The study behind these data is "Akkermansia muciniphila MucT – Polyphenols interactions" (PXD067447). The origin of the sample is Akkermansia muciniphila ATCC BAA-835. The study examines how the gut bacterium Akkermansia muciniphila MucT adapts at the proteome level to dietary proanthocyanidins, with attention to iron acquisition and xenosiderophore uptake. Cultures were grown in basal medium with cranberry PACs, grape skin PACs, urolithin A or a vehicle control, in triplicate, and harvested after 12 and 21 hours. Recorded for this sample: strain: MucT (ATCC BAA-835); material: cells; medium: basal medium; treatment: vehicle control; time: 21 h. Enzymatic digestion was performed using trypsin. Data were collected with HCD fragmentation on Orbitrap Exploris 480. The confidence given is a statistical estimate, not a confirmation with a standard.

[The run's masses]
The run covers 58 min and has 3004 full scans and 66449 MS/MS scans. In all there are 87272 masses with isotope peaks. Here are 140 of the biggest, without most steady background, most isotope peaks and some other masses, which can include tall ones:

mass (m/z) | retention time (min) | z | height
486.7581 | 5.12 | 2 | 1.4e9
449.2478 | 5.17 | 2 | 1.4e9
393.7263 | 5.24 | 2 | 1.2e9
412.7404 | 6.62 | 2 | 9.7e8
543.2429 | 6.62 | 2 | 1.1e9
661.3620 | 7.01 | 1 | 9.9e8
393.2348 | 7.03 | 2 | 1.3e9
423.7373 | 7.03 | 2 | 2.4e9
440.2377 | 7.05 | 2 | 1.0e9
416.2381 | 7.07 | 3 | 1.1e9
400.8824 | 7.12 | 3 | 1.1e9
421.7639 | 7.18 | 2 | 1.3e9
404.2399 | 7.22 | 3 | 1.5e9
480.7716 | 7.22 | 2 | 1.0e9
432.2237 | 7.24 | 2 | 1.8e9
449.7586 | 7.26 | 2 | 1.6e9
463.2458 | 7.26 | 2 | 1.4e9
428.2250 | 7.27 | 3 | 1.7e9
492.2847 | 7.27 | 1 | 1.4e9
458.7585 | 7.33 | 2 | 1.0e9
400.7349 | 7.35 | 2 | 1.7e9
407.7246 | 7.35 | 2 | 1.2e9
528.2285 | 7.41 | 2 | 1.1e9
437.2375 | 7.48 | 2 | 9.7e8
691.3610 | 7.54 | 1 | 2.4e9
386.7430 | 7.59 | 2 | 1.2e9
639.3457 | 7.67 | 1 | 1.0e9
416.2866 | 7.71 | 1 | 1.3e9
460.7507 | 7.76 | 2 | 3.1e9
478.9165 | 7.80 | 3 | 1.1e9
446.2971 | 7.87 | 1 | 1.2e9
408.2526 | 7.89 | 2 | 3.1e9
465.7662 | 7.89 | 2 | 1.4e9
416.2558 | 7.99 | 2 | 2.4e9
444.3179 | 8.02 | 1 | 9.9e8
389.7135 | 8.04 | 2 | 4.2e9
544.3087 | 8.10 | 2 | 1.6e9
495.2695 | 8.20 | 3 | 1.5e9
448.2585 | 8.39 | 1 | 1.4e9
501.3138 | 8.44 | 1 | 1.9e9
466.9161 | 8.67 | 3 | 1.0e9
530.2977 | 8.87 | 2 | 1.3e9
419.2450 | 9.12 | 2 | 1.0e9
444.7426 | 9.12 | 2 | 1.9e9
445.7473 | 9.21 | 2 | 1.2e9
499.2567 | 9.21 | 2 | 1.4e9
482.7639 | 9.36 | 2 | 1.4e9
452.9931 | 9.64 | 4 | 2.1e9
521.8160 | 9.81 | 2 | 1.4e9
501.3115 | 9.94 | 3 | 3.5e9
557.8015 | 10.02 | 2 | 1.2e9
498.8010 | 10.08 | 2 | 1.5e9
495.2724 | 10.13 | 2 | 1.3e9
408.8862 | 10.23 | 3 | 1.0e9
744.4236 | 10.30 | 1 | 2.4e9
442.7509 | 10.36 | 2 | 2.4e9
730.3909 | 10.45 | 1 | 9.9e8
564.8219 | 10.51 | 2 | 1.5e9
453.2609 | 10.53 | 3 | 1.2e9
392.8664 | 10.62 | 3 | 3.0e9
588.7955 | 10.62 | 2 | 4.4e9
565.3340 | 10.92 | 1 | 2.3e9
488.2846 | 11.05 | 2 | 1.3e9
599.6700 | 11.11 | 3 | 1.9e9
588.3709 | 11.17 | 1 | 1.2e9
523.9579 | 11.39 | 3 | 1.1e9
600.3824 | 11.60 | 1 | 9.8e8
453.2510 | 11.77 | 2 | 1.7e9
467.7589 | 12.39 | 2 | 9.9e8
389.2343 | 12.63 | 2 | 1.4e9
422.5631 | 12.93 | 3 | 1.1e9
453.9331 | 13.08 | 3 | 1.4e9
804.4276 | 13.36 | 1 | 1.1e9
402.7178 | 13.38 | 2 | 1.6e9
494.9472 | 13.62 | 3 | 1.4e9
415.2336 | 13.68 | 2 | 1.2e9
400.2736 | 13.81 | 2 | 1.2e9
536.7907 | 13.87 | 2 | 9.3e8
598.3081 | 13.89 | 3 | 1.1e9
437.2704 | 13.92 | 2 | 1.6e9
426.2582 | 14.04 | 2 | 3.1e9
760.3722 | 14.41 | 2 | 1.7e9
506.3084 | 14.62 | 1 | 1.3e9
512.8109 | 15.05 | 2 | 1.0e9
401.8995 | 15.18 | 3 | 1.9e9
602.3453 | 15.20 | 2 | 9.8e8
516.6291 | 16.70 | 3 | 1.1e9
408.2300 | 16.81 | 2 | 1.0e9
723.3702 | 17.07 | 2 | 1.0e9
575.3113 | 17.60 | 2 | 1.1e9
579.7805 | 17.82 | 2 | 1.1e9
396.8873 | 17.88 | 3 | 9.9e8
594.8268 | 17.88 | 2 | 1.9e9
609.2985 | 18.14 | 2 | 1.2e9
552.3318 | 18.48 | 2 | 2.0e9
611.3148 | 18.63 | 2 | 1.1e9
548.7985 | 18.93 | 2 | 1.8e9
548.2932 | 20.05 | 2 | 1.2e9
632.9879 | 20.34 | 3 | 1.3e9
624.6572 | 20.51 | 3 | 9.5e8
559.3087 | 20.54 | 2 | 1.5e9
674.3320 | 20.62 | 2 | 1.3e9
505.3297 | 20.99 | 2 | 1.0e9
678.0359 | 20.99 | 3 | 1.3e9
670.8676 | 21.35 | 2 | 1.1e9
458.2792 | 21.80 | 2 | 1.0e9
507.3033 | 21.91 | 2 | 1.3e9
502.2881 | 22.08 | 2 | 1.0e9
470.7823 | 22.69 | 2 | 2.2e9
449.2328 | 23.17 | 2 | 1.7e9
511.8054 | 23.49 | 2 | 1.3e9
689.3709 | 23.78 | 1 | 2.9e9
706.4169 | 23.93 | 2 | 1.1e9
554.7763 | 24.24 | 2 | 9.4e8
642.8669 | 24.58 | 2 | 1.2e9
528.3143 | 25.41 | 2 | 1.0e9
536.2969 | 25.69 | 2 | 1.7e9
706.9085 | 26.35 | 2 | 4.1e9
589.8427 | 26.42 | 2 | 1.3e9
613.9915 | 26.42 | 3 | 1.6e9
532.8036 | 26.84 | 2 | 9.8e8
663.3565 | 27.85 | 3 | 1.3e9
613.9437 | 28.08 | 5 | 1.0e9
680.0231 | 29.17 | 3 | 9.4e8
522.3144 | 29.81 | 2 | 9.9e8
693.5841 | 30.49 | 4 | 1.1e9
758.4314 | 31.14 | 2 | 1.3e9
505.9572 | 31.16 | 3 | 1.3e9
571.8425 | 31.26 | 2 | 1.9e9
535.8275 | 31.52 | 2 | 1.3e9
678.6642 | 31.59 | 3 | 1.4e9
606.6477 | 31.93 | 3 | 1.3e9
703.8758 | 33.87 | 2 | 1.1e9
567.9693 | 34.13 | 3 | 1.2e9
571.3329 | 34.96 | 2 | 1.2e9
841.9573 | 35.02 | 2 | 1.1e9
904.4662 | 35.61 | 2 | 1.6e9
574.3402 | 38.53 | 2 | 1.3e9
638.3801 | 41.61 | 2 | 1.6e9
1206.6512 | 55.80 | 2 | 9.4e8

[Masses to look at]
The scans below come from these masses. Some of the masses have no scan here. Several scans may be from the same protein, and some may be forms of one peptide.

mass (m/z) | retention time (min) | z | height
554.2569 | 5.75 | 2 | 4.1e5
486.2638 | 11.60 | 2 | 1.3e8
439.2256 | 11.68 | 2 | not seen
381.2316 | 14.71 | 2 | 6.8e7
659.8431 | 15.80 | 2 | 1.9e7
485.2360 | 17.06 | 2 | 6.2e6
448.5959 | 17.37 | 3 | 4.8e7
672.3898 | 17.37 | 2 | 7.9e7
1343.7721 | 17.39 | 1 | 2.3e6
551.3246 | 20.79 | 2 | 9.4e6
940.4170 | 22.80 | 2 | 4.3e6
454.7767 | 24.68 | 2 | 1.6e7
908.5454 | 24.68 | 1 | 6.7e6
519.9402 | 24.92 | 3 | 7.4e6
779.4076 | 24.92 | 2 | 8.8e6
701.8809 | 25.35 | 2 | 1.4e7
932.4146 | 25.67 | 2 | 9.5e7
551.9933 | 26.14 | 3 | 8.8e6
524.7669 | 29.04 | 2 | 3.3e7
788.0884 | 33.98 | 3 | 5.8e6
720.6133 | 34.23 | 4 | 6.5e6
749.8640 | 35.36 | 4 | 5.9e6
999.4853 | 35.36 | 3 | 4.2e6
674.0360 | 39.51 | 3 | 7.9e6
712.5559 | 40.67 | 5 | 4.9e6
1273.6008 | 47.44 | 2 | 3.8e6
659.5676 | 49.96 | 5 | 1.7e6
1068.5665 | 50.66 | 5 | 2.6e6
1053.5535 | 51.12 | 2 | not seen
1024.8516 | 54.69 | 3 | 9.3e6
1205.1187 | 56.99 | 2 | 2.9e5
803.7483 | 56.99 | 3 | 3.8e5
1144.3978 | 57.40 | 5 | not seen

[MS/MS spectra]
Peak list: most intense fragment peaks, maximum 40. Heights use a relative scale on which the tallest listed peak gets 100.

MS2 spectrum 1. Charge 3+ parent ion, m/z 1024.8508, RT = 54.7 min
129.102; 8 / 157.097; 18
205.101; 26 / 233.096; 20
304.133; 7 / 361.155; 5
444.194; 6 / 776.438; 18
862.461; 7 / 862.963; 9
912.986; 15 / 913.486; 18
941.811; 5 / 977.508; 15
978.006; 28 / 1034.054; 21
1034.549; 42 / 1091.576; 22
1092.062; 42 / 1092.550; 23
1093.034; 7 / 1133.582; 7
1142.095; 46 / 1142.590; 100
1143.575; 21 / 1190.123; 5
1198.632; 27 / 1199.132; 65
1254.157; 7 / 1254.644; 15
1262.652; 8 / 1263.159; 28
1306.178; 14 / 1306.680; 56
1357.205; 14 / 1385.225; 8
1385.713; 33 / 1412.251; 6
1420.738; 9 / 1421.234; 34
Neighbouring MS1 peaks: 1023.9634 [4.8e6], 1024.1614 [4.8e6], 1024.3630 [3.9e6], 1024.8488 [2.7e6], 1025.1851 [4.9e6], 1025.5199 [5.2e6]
Marked peaks:
y20++ iso1 1142.59
y21++ iso1 1199.13
y20++ 1142.10
y18++ iso1 1034.55
y17++ iso1 978.01
y21++ 1198.63
a2+ 205.10
y19++ 1091.58
y18++ 1034.05
b2+ 233.10
y16++ iso1 913.49
y13++ 776.44
y17++ 977.51
y16++ 912.99
y23++ 1306.18
y26++ 1420.74
y15++ iso1 862.96
y22++ 1262.65
y25++ 1385.23
y15++ 862.46
y20-NH3++ 1133.58
b3+ 304.13
y22-NH3++ 1254.16
b5-H2O+ 444.19
y21-NH3++ 1190.12
b4+ 361.16
Assignment: TMAGTSQLTDLETGDFSEFILNRLGLSR
Confidence: 90%
Other contenders: n/a
Source protein: L-fuculokinase (fucK, B2UN37)

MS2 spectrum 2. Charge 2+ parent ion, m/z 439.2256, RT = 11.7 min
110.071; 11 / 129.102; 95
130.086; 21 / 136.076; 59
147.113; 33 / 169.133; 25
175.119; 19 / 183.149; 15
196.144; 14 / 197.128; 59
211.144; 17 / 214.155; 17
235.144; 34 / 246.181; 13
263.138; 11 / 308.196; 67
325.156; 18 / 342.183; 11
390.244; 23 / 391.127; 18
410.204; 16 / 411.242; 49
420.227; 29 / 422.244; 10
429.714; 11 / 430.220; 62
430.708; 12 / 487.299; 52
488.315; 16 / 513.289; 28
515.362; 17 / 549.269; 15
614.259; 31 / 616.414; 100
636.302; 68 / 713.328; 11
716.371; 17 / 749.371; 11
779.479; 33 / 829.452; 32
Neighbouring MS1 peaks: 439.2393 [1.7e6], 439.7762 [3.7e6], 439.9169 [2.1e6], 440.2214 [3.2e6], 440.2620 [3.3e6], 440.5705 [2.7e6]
Marked peaks:
y1-H2O+ 129.10
y6+ 636.30
precursor-H2O++ 430.22
y1+ 147.11
b6-H2O+ 614.26
y4+ 420.23
y1-NH3+ 130.09
int. SECA 391.13
a2+ 214.16
y5+ 549.27
y2+ 246.18
precursor-NH3++ 430.71
b7-H2O+ 713.33
Assignment: QLSECAVK
Confidence: 75%
Other contenders: QISECAVK 20%
Leucine and isoleucine cannot be told apart here.
Source protein: L-fuculokinase (fucK, B2UN37)
Probable co-eluting peptide: KYPVLNDPSKR (3+), giving y1+ 175.12, y3+ 390.24, y4+ 487.30, y6+ 716.37, y7+ 829.45

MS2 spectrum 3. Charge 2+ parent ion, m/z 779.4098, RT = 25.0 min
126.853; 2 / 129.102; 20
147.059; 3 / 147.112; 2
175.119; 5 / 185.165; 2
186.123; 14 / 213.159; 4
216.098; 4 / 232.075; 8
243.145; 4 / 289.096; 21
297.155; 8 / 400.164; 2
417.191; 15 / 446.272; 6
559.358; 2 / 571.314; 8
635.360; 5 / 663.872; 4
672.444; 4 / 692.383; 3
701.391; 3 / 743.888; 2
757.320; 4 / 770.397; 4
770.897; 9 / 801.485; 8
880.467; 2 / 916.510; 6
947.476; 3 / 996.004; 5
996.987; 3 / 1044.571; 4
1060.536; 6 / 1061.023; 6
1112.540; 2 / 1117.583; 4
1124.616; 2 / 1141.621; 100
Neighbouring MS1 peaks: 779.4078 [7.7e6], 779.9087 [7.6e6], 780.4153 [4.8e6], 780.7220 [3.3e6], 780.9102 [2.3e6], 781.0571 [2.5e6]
Marked peaks:
y10+ 1141.62
b3+ 289.10
b4+ 417.19
int. GK 186.12
precursor-NH3++ 770.90
y7+ 801.49
y10++ 571.31
b2+ 232.08
y8+ 916.51
y4+ 446.27
y11++ 635.36
y1+ 175.12
precursor-H2O++ 770.40
y12++ 663.87
int. GGK 243.15
y9+ 1044.57
y6+ 672.44
a1+ 147.06
y13++ 692.38
b10+ 1112.54
y5+ 559.36
b4-NH3+ 400.16
Assignment: C(pam)GGKPQDELISAIR
Confidence: 90%
Other contenders: n/a
Source protein: Tetraacyldisaccharide 4'-kinase (lpxK, B2UPD5)

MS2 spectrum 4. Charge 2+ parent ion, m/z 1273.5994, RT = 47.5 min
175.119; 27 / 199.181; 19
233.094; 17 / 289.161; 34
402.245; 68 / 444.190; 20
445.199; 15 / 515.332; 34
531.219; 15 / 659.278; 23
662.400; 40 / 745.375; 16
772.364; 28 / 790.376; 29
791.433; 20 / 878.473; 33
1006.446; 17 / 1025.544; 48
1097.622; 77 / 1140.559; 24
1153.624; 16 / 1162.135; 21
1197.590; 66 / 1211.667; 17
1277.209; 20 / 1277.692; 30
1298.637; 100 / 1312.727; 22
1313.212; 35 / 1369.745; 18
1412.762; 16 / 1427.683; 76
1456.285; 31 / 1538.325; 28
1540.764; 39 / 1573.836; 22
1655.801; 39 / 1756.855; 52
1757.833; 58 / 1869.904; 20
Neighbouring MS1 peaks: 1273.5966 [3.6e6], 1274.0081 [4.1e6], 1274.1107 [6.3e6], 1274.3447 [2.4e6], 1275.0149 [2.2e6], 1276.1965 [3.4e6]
Marked peaks:
y11+ 1298.64
y12+ 1427.68
y3+ 402.25
y10+ 1197.59
y15+ 1756.86
y8+ 1025.54
y5+ 662.40
y13+ 1540.76
y14+ 1655.80
y4+ 515.33
y2+ 289.16
y7+ 878.47
b8+ 790.38
b8-H2O+ 772.36
y1+ 175.12
y9+ 1140.56
b7-H2O+ 659.28
y6+ 791.43
b5-H2O+ 444.19
y16+ 1869.90
b2+ 233.09
b10+ 1006.45
b6-H2O+ 531.22
Assignment: TMAGTSQLTDLETGDFSEFILNR
Confidence: 90%
Other contenders: n/a
Source protein: L-fuculokinase (fucK, B2UN37)

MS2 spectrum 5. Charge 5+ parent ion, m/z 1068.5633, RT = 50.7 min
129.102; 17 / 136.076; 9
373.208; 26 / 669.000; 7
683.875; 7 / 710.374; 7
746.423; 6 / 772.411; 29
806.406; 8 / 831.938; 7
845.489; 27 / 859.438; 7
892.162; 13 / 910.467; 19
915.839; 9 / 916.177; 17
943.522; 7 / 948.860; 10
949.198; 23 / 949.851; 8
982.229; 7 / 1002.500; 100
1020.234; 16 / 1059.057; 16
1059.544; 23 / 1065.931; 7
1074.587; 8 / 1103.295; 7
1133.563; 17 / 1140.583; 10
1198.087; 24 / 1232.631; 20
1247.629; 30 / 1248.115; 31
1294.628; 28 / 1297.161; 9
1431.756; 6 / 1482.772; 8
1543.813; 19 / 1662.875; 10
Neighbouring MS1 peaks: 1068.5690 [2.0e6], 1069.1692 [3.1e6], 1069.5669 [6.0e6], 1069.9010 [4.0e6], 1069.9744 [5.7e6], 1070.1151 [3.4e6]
Marked peaks: none
Assignment: no peptide assigned

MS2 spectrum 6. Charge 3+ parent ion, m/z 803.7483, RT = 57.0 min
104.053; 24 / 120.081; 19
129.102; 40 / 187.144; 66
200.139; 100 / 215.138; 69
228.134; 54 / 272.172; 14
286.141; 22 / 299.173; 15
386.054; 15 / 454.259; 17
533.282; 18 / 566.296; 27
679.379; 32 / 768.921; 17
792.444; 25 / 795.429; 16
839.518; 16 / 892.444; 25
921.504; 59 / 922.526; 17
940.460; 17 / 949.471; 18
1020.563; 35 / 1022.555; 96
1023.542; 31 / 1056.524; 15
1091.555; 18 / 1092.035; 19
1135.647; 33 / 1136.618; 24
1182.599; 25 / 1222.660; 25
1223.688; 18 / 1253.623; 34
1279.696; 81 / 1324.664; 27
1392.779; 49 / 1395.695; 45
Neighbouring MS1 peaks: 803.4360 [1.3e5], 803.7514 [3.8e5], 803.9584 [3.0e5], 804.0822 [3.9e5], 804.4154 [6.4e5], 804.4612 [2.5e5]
Marked peaks:
a2+ 200.14
b2+ 228.13
y14+ 1395.70
y1-H2O+ 129.10
y12+ 1253.62
y13+ 1324.66
y11+ 1182.60
y18++ 892.44
Imm-M 104.05
int. ADV 286.14
Imm-F 120.08
y22++ 1091.56
y9+ 940.46
b3+ 299.17
Assignment: NIADVLGMTVAAALECFSAEKGAK
Confidence: 90%
Other contenders: n/a
Source protein: UvrABC system protein A (Amuc_2176, B2UPV5)

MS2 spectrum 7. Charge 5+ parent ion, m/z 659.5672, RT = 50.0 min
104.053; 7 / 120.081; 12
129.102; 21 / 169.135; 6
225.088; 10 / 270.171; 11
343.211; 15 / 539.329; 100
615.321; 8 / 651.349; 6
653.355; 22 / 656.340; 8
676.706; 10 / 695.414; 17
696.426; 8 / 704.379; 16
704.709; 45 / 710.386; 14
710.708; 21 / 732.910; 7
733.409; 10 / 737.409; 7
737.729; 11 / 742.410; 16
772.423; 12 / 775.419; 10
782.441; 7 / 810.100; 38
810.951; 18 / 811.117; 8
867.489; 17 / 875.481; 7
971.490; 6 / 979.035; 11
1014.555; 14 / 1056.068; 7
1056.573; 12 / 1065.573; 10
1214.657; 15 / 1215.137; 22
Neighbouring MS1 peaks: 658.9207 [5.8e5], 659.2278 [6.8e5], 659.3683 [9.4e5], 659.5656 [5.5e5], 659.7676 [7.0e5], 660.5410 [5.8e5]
Marked peaks: none
Assignment: none found

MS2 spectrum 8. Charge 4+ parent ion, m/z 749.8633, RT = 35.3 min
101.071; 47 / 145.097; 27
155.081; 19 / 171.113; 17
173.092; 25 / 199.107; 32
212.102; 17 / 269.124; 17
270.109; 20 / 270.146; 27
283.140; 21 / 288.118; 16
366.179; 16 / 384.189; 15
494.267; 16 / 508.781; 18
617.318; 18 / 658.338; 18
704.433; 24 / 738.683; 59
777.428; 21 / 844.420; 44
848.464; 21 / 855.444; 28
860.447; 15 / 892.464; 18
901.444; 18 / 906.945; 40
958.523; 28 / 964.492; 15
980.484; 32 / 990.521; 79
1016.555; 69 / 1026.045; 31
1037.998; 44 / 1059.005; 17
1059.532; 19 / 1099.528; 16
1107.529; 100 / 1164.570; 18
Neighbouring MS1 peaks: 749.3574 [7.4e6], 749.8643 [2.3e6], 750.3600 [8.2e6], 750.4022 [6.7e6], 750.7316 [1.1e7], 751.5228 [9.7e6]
Marked peaks:
y18++ 1107.53
y18+++ 738.68
Imm-Q 101.07
y13++ 844.42
int. PNA 283.14
y6+ 777.43
b3-NH3+ 270.11
y14++ 901.44
y7+ 892.46
y17++ 1059.01
b3-H2O+ 269.12
b4-H2O+ 366.18
b4+ 384.19
Assignment: ASQPNATLPGEENPEFHVWDADRIFR
Confidence: 90%
Other contenders: n/a
Source protein: L-fuculokinase (fucK, B2UN37)

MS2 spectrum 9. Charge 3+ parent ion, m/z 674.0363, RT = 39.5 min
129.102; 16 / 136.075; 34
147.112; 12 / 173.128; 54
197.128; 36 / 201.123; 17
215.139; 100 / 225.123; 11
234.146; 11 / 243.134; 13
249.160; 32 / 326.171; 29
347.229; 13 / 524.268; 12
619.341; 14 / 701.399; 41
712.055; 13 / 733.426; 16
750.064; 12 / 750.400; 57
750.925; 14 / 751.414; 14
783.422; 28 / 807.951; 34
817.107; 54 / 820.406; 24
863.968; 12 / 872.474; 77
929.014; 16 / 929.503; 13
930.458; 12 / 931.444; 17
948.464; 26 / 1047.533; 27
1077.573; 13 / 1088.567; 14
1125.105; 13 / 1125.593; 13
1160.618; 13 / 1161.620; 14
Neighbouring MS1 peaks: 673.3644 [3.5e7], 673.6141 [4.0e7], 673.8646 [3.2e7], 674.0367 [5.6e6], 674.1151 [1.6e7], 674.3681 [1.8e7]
Marked peaks:
y15++ 872.47
y12++ 701.40
y14++ 807.95
Imm-Y 136.08
a2+ 249.16
y16++ 929.01
y13++ 750.93
y11-NH3++ 619.34
y15-NH3++ 863.97
Assignment: YLENVFTGERLPLEALR
Confidence: 90%
Other contenders: n/a
Source protein: Tetraacyldisaccharide 4'-kinase (lpxK, B2UPD5)
Probable co-eluting peptide: EITVDEEARKIFVIVQDDKDLSK (4+), giving y1+ 147.11, y2+ 234.15, b2+ 243.13, y3+ 347.23, y7+ 820.41, y8+ 948.46, y9+ 1047.53, y10+ 1160.62

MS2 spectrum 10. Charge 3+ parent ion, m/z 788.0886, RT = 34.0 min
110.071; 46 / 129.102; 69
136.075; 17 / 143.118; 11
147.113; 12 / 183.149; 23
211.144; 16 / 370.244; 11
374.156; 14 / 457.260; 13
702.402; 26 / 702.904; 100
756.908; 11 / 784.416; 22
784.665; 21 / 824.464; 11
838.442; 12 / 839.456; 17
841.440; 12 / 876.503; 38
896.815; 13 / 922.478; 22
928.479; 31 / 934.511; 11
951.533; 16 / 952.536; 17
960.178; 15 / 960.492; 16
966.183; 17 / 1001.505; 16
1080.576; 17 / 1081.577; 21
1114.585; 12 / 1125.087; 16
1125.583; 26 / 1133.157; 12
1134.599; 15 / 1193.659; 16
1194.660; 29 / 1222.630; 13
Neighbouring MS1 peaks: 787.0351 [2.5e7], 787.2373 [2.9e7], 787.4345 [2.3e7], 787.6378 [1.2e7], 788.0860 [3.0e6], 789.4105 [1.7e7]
Marked peaks:
Imm-H 110.07
y8+ 876.50
Imm-Y 136.08
b9+ 1001.51
y10+ 1134.60
b8+ 838.44
b10+ 1114.59
Assignment: GRELPGDLYLIEEPSIGLHPR via the M+1 peak
Confidence: 80%
Other contenders: n/a
Source protein: UvrABC system protein A (Amuc_2176, B2UPV5), if the peptide is right

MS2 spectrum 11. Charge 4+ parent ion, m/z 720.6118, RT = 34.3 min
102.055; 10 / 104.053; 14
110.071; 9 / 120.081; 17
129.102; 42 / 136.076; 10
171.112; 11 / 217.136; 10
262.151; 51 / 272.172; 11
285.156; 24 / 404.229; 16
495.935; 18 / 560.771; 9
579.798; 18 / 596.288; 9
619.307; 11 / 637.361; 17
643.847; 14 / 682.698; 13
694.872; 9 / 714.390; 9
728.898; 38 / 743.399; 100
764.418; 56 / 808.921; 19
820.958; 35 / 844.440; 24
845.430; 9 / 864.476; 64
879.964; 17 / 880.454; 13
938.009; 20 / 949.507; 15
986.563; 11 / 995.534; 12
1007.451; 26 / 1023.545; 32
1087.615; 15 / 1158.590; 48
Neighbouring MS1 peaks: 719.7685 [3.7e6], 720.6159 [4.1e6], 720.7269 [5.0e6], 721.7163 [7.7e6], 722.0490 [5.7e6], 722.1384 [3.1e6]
Marked peaks:
y14++ 743.40
b9+ 1007.45
y16++ 844.44
y15++ 808.92
y14+++ 495.94
y12++ 637.36
Imm-F 120.08
y17++ 879.96
y10+ 1087.62
Imm-M 104.05
y9+ 986.56
y2+ 272.17
a2+ 217.14
Imm-E 102.06
Imm-H 110.07
y13++ 694.87
Assignment: IMAQGTFEELAAMPDSVTGAALHHKPR via the M+1 peak
Confidence: 90%
Other contenders: n/a
Source protein: UvrABC system protein A (Amuc_2176, B2UPV5)

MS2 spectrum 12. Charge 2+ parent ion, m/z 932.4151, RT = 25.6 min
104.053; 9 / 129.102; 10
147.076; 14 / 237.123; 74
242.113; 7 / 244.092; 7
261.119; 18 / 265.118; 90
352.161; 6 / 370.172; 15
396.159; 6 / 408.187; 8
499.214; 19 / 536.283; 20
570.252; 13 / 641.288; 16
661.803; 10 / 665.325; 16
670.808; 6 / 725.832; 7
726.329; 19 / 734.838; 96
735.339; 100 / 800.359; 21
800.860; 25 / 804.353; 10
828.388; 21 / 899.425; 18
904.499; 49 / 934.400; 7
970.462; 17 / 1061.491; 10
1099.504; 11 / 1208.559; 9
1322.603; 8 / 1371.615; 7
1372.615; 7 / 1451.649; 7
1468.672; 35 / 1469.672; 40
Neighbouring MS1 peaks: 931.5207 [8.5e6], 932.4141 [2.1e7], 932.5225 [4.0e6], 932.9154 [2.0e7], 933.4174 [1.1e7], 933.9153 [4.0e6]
Marked peaks:
y13++ iso1 735.34
y13++ 734.84
b2+ 265.12
a2+ 237.12
y13+ iso1 1469.67
y13+ 1468.67
y14++ iso1 800.86
y14++ 800.36
y6+ 828.39
y4+ 536.28
y13-NH3++ 726.33
int. PGSQE 499.21
y7+ 899.43
y2+ 261.12
y8+ 970.46
y5+ 665.33
int. PGSQ 370.17
y1+ 147.08
int. PGSQEA 570.25
y9+ 1099.50
Imm-M 104.05
y3+ 408.19
y13-H2O++ 725.83
int. PGS 242.11
y13-NH3+ 1451.65
y12+ iso1 1372.62
y12+ 1371.62
y2-NH3+ 244.09
b3+ 396.16
Assignment: TYMPGSQEAAYEKFNQ
Confidence: 99%
Other contenders: n/a
Source protein: L-fuculokinase (fucK, B2UN37)

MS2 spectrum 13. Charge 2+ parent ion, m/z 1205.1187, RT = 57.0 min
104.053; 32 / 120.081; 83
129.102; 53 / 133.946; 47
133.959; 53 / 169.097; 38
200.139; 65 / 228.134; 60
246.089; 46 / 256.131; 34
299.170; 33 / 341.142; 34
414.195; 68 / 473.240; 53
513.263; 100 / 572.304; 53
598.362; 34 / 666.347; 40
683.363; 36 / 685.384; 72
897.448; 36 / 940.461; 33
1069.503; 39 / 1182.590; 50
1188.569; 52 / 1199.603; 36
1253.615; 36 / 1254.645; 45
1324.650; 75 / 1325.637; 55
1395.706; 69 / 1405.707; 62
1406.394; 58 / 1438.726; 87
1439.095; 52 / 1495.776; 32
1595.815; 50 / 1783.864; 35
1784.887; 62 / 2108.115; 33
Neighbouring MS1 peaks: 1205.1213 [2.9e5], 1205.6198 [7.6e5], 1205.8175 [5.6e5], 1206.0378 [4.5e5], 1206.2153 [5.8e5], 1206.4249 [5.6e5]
Same neutral mass as scan 6, in a different charge state and at about the same time. Recurring here: that scan's b2+, b3+, y9+, y11+, y12+, y13+ and y14+.
Marked peaks:
b5+ 513.26
Imm-F 120.08
y13+ 1324.65
y14+ 1395.71
b4+ 414.20
a2+ 200.14
b2+ 228.13
y1-H2O+ 129.10
y16+ 1595.82
y11+ 1182.59
b7-NH3+ 666.35
y10+ 1069.50
b7+ 683.36
b9-H2O+ 897.45
y12+ 1253.62
y18+ 1783.86
b3+ 299.17
y9+ 940.46
Imm-M 104.05
Assignment: NIADVLGMTVAAALECFSAEKGAK
Confidence: 99%
Other contenders: n/a
Source protein: UvrABC system protein A (Amuc_2176, B2UPV5)

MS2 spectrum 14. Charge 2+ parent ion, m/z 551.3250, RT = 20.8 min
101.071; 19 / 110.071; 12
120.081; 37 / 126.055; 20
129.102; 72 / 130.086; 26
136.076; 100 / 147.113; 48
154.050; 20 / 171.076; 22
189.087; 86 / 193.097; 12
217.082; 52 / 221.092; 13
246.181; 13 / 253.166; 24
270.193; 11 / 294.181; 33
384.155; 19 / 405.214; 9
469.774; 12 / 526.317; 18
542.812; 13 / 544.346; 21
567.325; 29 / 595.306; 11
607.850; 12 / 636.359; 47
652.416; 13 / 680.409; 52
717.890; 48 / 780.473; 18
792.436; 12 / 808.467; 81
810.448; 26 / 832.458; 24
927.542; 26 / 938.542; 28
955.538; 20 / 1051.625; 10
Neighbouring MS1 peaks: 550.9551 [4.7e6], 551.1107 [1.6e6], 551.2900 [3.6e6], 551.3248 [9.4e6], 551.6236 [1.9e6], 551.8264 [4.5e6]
Marked peaks:
b7+ 808.47
y1-H2O+ 129.10
b6+ 680.41
y1+ 147.11
Imm-F 120.08
y2+ 294.18
b5+ 567.33
a8+ 927.54
y1-NH3+ 130.09
b2-NH3+ 253.17
y7+ 832.46
b8+ 955.54
Imm-Q 101.07
a7+ 780.47
a6+ 652.42
precursor-NH3++ 542.81
b2+ 270.19
y3-NH3+ 405.21
Assignment: LRPEALQFK
Confidence: 99%
Other contenders: n/a
Source protein: UvrABC system protein A (Amuc_2176, B2UPV5)
Probable co-eluting peptide: SEYGYLKEHGLQVK (3+), giving b2+ 217.08, y2+ 246.18, y5+ 544.35, y7+ 810.45, y8+ 938.54, y9+ 1051.63

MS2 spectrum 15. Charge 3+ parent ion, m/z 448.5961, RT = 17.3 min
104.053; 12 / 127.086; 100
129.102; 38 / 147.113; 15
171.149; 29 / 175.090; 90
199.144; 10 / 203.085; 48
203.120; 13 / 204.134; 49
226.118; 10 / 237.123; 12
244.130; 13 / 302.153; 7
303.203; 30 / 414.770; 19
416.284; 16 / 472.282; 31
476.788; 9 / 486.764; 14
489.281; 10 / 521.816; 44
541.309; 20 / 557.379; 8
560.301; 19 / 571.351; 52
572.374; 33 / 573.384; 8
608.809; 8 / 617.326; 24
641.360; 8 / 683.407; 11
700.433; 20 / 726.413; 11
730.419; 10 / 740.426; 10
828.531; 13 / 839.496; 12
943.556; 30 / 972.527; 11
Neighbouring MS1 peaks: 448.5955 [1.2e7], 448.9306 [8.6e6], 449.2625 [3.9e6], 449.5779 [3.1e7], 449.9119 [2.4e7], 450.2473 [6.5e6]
Marked peaks:
a2+ 175.09
y11++ 571.35
y2+ 204.13
b2+ 203.09
y10++ 521.82
y1-H2O+ 129.10
y6+ 572.37
y9++ 472.28
y3+ 303.20
y9+ 943.56
int. VV-CO 171.15
y7+ 700.43
y8++ 414.77
y4+ 416.28
y1+ 147.11
y8+ 828.53
int. DK 244.13
Imm-M 104.05
y7-NH3+ 683.41
int. VV 199.14
b3+ 302.15
Assignment: AMVVDKQGVIVGK
Confidence: 99%
Other contenders: n/a
Source protein: L-fuculokinase (fucK, B2UN37)

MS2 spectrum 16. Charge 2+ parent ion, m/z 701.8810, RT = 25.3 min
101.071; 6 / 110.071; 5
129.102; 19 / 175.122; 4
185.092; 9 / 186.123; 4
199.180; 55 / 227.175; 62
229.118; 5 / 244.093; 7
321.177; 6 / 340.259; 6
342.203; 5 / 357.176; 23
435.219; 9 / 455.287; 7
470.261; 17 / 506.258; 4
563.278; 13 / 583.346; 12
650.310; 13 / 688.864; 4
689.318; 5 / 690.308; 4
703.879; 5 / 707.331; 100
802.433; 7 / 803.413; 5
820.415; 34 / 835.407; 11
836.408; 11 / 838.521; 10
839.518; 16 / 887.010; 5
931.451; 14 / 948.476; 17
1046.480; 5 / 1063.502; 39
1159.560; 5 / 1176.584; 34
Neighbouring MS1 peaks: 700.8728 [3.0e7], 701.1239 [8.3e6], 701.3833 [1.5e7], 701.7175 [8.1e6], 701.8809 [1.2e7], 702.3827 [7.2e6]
Marked peaks:
y8+ 707.33
b2+ 227.18
a2+ 199.18
y11+ 1063.50
y12+ 1176.58
y9+ 820.42
int. LDQ 357.18
y1-H2O+ 129.10
int. LLDQ 470.26
y10+ 948.48
y10-NH3+ 931.45
y6+ 563.28
y7+ 650.31
b5+ 583.35
y4+ 435.22
int. DQ 244.09
b4+ 455.29
y3+ 321.18
Imm-Q 101.07
b3+ 340.26
y11-NH3+ 1046.48
int. LLD 342.20
int. LD 229.12
y8-H2O+ 689.32
y12-NH3+ 1159.56
y5+ 506.26
y8-NH3+ 690.31
Assignment: ILLDQIGSGANSSK
Confidence: 99%
Other contenders: n/a
Source protein: UvrABC system protein A (Amuc_2176, B2UPV5)

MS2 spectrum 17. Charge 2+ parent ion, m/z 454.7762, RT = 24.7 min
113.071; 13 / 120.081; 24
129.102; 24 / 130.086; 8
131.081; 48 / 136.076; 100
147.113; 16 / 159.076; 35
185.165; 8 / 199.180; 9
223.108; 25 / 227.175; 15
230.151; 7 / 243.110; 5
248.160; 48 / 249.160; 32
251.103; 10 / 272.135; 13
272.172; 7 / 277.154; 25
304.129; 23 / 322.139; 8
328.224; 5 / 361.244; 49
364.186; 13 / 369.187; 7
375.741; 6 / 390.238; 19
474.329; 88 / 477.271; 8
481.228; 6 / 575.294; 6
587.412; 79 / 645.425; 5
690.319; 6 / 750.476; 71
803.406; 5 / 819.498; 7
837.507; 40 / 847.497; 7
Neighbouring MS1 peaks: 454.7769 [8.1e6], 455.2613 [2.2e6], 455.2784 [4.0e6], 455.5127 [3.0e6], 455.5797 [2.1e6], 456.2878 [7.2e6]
Marked peaks:
Imm-Y 136.08
y4+ 474.33
y5+ 587.41
y6+ 750.48
y3+ 361.24
a2+ 131.08
y2+ 248.16
y7+ 837.51
b2+ 159.08
int. YI-CO 249.16
int. SY-CO 223.11
int. YI 277.15
y1-H2O+ 129.10
b3-H2O+ 304.13
int. YII 390.24
y1+ 147.11
int. II 227.18
int. SYI 364.19
int. SY 251.10
int. II-CO 199.18
b3+ 322.14
int. SYII 477.27
y1-NH3+ 130.09
y2-H2O+ 230.15
y7-H2O+ 819.50
y6++ 375.74
int. ILT 328.22
Assignment: ASYIILTK
Confidence: 99%
Other contenders: n/a
Source protein: Tetraacyldisaccharide 4'-kinase (lpxK, B2UPD5)

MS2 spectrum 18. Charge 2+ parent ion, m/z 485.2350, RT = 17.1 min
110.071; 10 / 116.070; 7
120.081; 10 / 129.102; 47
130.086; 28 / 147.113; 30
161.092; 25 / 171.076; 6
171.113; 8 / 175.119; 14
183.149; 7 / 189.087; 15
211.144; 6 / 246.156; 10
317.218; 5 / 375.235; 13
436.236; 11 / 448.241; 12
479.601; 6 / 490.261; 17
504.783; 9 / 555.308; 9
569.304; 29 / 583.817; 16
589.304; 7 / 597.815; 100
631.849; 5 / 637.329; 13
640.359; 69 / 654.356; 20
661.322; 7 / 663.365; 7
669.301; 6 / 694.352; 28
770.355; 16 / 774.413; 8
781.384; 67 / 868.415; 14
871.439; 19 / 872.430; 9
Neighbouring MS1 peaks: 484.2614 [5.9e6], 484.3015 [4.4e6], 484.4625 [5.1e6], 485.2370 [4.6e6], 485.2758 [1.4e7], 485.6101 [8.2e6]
Marked peaks:
y7+ 781.38
y6+ 694.35
a2+ 161.09
y4+ 490.26
b2+ 189.09
y8+ 868.42
y1+ 175.12
y5+ 637.33
y3+ 375.24
Imm-F 120.08
b2-H2O+ 171.08
Assignment: TSSGFDSIR
Confidence: 99%
Other contenders: n/a
Source protein: UvrABC system protein A (Amuc_2176, B2UPV5)

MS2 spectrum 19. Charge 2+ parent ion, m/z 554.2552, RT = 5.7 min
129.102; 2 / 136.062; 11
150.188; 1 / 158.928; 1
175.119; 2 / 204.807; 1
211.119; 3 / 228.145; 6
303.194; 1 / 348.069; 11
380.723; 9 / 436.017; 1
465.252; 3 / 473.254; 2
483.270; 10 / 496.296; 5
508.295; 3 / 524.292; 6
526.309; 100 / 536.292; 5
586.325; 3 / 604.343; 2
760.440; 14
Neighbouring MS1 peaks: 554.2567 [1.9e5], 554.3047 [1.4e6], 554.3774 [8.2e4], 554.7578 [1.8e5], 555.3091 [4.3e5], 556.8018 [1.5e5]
Marked peaks: none
Assignment: no reliable match

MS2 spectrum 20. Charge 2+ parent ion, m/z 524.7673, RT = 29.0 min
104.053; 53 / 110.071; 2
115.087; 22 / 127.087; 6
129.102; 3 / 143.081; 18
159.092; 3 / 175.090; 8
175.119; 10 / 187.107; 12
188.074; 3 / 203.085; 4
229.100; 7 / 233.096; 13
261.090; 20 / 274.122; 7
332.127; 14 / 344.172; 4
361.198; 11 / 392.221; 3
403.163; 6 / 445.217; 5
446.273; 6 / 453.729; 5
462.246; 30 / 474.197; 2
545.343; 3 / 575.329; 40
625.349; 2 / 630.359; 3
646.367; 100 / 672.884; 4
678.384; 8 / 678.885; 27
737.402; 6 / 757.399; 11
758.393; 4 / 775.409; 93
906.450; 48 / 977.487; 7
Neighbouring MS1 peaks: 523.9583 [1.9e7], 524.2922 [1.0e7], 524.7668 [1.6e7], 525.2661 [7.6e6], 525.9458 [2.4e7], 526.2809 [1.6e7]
Marked peaks:
y5+ 646.37
y6+ 775.41
Imm-M 104.05
y7+ 906.45
y4+ 575.33
y3+ 462.25
a2+ 115.09
int. ME 261.09
b2+ 143.08
int. AME 332.13
int. ME-CO 233.10
y2+ 361.20
y6-H2O+ 757.40
y1+ 175.12
int. AM-CO 175.09
b3+ 274.12
y8+ 977.49
b4+ 403.16
y7++ 453.73
y3-NH3+ 445.22
int. AM 203.09
y2-NH3+ 344.17
Imm-W 159.09
b5+ 474.20
Assignment: AAMEALTWR
Confidence: 99%
Other contenders: n/a
Source protein: L-fuculokinase (fucK, B2UN37)

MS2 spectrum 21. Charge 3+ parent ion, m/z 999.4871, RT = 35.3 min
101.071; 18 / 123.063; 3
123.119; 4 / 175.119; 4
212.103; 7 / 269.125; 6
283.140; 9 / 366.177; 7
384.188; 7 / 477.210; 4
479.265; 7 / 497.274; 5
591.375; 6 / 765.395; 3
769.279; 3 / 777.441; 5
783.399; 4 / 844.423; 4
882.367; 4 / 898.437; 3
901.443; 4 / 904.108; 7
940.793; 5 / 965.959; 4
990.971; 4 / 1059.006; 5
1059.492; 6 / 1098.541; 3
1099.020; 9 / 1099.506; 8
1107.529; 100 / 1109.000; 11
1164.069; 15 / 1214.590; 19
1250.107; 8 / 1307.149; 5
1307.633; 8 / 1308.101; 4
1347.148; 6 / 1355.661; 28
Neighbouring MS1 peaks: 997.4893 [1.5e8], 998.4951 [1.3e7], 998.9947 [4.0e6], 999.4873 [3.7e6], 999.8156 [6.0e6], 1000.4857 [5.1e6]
The same neutral mass as scan 8, at another charge and at about the same time. The peaks in common include scan 8's b4+, y6+, y13++, y14++, y17++ and y18++.
Marked peaks:
y18++ 1107.53
y23++ 1355.66
y20++ 1214.59
Imm-Q 101.07
y19++ 1164.07
int. PNA 283.14
y18-NH3++ 1099.02
y21++ 1250.11
b4-H2O+ 366.18
b4+ 384.19
int. PN 212.10
y23+++ 904.11
y4+ 591.38
y23-NH3++ 1347.15
b3-H2O+ 269.13
y6+ 777.44
int. PNATL 497.27
y22++ 1307.15
y17++ 1059.01
y13++ 844.42
y14++ 901.44
y1+ 175.12
y15++ 965.96
b8+ 783.40
b8-H2O+ 765.40
Assignment: ASQPNATLPGEENPEFHVWDADRIFR
Confidence: 99%
Other contenders: n/a
Source protein: L-fuculokinase (fucK, B2UN37)

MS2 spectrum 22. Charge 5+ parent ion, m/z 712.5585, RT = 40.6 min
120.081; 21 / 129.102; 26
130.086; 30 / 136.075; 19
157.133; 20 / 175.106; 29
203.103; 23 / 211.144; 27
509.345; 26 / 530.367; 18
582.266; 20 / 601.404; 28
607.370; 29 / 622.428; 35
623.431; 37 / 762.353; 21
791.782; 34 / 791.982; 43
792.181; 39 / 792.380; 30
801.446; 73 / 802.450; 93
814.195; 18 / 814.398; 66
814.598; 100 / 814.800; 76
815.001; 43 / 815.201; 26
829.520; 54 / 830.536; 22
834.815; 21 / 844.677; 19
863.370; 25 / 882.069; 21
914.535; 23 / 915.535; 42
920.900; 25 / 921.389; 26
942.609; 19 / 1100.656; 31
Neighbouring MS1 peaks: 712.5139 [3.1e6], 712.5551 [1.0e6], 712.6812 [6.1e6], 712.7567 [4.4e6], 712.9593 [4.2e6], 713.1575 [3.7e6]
Marked peaks: none
Assignment: no peptide assigned

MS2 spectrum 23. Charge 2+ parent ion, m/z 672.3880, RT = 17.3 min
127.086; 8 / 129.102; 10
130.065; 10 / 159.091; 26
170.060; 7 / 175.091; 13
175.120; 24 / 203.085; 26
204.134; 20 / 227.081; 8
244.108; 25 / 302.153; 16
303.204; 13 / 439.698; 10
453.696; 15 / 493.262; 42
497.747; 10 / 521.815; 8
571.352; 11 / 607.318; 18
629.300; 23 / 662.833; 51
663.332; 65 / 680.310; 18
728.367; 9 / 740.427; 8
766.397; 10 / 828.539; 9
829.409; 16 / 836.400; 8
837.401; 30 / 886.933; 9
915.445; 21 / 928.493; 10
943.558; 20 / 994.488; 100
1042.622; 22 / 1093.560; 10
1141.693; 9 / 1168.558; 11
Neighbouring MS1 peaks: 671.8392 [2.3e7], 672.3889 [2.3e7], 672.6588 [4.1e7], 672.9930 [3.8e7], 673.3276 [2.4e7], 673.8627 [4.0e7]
Same neutral mass as scan 15, at another charge and at about the same time. The peaks in common include that scan's b2+, b3+, y2+, y3+, y8+, y9+, y10++ and y11++.
Marked peaks:
b2+ 203.09
y10+ 1042.62
y2+ 204.13
y9+ 943.56
b3+ 302.15
a2+ 175.09
y3+ 303.20
y11++ 571.35
b9+ 928.49
y1-H2O+ 129.10
y8+ 828.54
y11+ 1141.69
y10++ 521.82
Assignment: AMVVDKQGVIVGK
Confidence: 99%
Other contenders: n/a
Source protein: L-fuculokinase (fucK, B2UN37)

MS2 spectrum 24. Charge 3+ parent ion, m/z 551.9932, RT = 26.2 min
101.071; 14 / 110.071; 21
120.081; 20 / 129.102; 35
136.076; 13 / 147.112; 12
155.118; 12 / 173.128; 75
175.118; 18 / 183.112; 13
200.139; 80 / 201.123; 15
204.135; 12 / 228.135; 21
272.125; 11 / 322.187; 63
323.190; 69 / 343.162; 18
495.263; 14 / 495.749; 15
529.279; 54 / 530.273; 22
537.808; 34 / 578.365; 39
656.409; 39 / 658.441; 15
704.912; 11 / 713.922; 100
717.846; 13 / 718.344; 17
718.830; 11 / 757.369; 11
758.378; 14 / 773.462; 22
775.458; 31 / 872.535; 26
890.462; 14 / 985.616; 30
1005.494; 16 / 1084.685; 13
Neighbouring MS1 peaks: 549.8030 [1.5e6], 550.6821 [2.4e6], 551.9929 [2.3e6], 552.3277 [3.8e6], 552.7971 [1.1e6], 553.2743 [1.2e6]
Marked peaks:
y13++ 713.92
a2+ 200.14
y10++ 578.37
y12++ 656.41
y1-H2O+ 129.10
y8+ 985.62
y7+ 872.54
y6+ 773.46
b2+ 228.14
b3+ 343.16
y5+ 658.44
y9+ 1084.69
y1+ 147.11
int. DGV 272.13
y13-H2O++ 704.91
Assignment: NLDGVAVLVDKNRIK
Confidence: 99%
Other contenders: n/a
Source protein: Tetraacyldisaccharide 4'-kinase (lpxK, B2UPD5)

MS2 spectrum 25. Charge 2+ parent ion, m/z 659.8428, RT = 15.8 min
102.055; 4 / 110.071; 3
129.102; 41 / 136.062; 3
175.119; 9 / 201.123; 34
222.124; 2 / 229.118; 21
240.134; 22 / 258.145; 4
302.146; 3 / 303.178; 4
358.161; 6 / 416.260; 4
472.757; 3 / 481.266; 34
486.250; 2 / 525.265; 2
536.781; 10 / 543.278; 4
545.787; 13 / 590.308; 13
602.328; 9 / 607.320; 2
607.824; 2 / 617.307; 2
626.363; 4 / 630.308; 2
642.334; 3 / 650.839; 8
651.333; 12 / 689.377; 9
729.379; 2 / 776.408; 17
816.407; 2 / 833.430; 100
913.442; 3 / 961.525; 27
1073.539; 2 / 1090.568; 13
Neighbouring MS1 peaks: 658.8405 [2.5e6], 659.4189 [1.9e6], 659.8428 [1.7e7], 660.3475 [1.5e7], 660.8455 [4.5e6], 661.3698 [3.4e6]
Marked peaks:
y6+ 776.41
precursor-NH3++ 651.33
y1+ 175.12
precursor-H2O++ 650.84
b5+ 543.28
y3+ 416.26
Imm-H 110.07
b5-H2O+ 525.27
Assignment: KGHGYGRM(ox)QLR
Confidence: 35%
Other contenders: NLEGKVMEELR via the M+1 peak 20%
The fragments do not clearly separate these candidates.
Source protein: Acetyltransferase (GNAT) family protein (AMLFYP55_02076, A0A6N2SBW9), if the peptide is right

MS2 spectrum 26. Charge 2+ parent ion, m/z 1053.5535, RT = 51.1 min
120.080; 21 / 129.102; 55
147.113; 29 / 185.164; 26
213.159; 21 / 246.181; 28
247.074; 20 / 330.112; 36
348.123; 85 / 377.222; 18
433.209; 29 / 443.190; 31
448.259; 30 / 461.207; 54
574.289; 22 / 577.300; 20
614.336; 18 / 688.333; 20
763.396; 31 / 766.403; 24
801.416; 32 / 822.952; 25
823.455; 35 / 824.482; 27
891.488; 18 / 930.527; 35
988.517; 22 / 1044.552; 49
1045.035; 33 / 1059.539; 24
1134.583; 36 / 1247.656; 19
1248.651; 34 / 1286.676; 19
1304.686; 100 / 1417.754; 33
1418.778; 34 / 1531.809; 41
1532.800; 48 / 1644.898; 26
Marked peaks:
precursor-H2O++ 1044.55
precursor-NH3++ 1045.04
b7-H2O+ 801.42
a2+ 185.16
Imm-F 120.08
b2+ 213.16
Assignment: VLSSEFRNALLHFGSCGLR
Confidence: 25%
Other contenders: n/a
Source protein: Uncharacterized protein (CXU09_06525, A0AAP8NMG5), if the peptide is right

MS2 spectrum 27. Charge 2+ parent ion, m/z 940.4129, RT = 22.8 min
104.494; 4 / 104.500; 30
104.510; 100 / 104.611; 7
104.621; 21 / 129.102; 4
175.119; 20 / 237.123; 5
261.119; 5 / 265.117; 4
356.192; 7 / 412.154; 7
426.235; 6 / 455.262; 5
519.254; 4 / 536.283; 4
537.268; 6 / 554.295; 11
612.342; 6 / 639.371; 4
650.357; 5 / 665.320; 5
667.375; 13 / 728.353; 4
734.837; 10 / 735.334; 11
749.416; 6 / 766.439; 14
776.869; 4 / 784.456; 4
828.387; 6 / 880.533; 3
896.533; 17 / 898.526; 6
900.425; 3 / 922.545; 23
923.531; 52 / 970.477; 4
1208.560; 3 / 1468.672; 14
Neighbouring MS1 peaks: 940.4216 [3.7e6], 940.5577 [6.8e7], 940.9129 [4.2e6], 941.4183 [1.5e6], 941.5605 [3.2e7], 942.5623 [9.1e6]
Against scan 12, the neutral mass is about 16.00 Da heavier. Shared peaks include that scan's b2+, y2+, y4+, y5+, y6+, y13+ and y13++. Shifted by that mass: that scan's b3+ to 412.15.
Marked peaks:
y13+ 1468.67
y13++ iso1 735.33
y13++ 734.84
b3+ 412.15
y6+ 828.39
a2+ 237.12
y5+ 665.32
y2+ 261.12
y4-NH3+ 519.25
y4+ 536.28
b2+ 265.12
Assignment: TYM(ox)PGSQEAAYEKFNQ
Confidence: 90%
Other contenders: n/a
Source protein: L-fuculokinase (fucK, B2UN37)

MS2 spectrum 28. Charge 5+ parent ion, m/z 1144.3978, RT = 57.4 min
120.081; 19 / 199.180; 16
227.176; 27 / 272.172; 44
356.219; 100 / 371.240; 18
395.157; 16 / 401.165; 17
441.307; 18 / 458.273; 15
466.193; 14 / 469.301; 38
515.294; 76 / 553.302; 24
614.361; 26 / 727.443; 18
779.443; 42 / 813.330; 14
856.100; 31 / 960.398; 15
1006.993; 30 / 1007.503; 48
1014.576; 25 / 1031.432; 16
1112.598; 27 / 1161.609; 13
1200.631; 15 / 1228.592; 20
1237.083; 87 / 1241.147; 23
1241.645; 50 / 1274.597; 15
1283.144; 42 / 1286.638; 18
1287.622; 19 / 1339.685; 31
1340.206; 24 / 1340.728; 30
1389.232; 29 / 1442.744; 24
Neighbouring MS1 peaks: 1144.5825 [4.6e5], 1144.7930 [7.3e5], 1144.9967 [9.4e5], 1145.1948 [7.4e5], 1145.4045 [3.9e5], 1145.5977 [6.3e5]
Marked peaks: none
Assignment: no peptide assigned

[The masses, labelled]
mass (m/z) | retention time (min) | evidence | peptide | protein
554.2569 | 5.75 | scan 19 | not assigned | -
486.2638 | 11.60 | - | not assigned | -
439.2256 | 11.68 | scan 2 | QLSECAVK (I or L uncertain) | fucK
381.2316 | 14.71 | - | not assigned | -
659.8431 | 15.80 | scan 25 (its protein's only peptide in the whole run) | KGHGYGRM(ox)QLR (only a guess) | Acetyltransferase (GNAT) family protein (A0A6N2SBW9), if the peptide is right (rests on one peptide)
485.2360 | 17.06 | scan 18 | TSSGFDSIR | UvrABC system protein A (B2UPV5)
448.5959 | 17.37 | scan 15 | AMVVDKQGVIVGK | fucK
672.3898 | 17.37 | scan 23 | AMVVDKQGVIVGK | fucK
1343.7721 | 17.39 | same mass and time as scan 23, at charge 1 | AMVVDKQGVIVGK | fucK
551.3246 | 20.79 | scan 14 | LRPEALQFK | UvrABC system protein A (B2UPV5)
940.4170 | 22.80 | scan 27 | TYM(ox)PGSQEAAYEKFNQ | fucK
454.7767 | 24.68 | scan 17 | ASYIILTK | lpxK
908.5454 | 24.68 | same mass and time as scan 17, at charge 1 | ASYIILTK | lpxK
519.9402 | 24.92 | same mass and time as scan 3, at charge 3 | C(pam)GGKPQDELISAIR | lpxK
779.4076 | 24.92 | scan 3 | C(pam)GGKPQDELISAIR | lpxK
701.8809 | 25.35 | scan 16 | ILLDQIGSGANSSK | UvrABC system protein A (B2UPV5)
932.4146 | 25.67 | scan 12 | TYMPGSQEAAYEKFNQ | fucK
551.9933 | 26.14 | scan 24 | NLDGVAVLVDKNRIK | lpxK
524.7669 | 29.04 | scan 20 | AAMEALTWR | fucK
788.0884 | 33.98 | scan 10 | GRELPGDLYLIEEPSIGLHPR via the M+1 peak (uncertain) | UvrABC system protein A (B2UPV5), if the peptide is right
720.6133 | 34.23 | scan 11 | IMAQGTFEELAAMPDSVTGAALHHKPR via the M+1 peak | UvrABC system protein A (B2UPV5)
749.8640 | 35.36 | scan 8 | ASQPNATLPGEENPEFHVWDADRIFR | fucK
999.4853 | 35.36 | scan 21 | ASQPNATLPGEENPEFHVWDADRIFR | fucK
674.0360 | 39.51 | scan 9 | YLENVFTGERLPLEALR | lpxK
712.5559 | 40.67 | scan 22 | not assigned | -
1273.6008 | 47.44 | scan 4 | TMAGTSQLTDLETGDFSEFILNR | fucK
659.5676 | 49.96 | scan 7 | not assigned | -
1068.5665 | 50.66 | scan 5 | not assigned | -
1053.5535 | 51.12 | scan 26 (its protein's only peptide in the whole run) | VLSSEFRNALLHFGSCGLR (only a guess) | Uncharacterized protein (A0AAP8NMG5), if the peptide is right (rests on one peptide)
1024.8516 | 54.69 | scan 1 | TMAGTSQLTDLETGDFSEFILNRLGLSR | fucK
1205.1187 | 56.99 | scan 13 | NIADVLGMTVAAALECFSAEKGAK | UvrABC system protein A (B2UPV5)
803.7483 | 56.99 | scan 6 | NIADVLGMTVAAALECFSAEKGAK | UvrABC system protein A (B2UPV5)
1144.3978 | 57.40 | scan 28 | not assigned | -

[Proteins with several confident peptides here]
- Scans 1, 2, 4, 8, 12, 15, 20, 21, 23 and 27: 7 peptides of L-fuculokinase (fucK, B2UN37). These scans cover residues 15-61, 174-201, 368-376 and 459-474 of its 474 residues.
- Scans 3, 9, 17 and 24: 4 peptides of Tetraacyldisaccharide 4'-kinase (lpxK, B2UPD5). These scans cover residues 151-165, 226-247 and 264-280 of its 401 residues.
- Scans 6, 11, 13, 14, 16 and 18: 5 peptides of UvrABC system protein A (Amuc_2176, B2UPV5). These scans cover residues 408-416, 777-800, 841-854, 1451-1477 and 1560-1568 of its 1840 residues. Scan 10 may belong here too.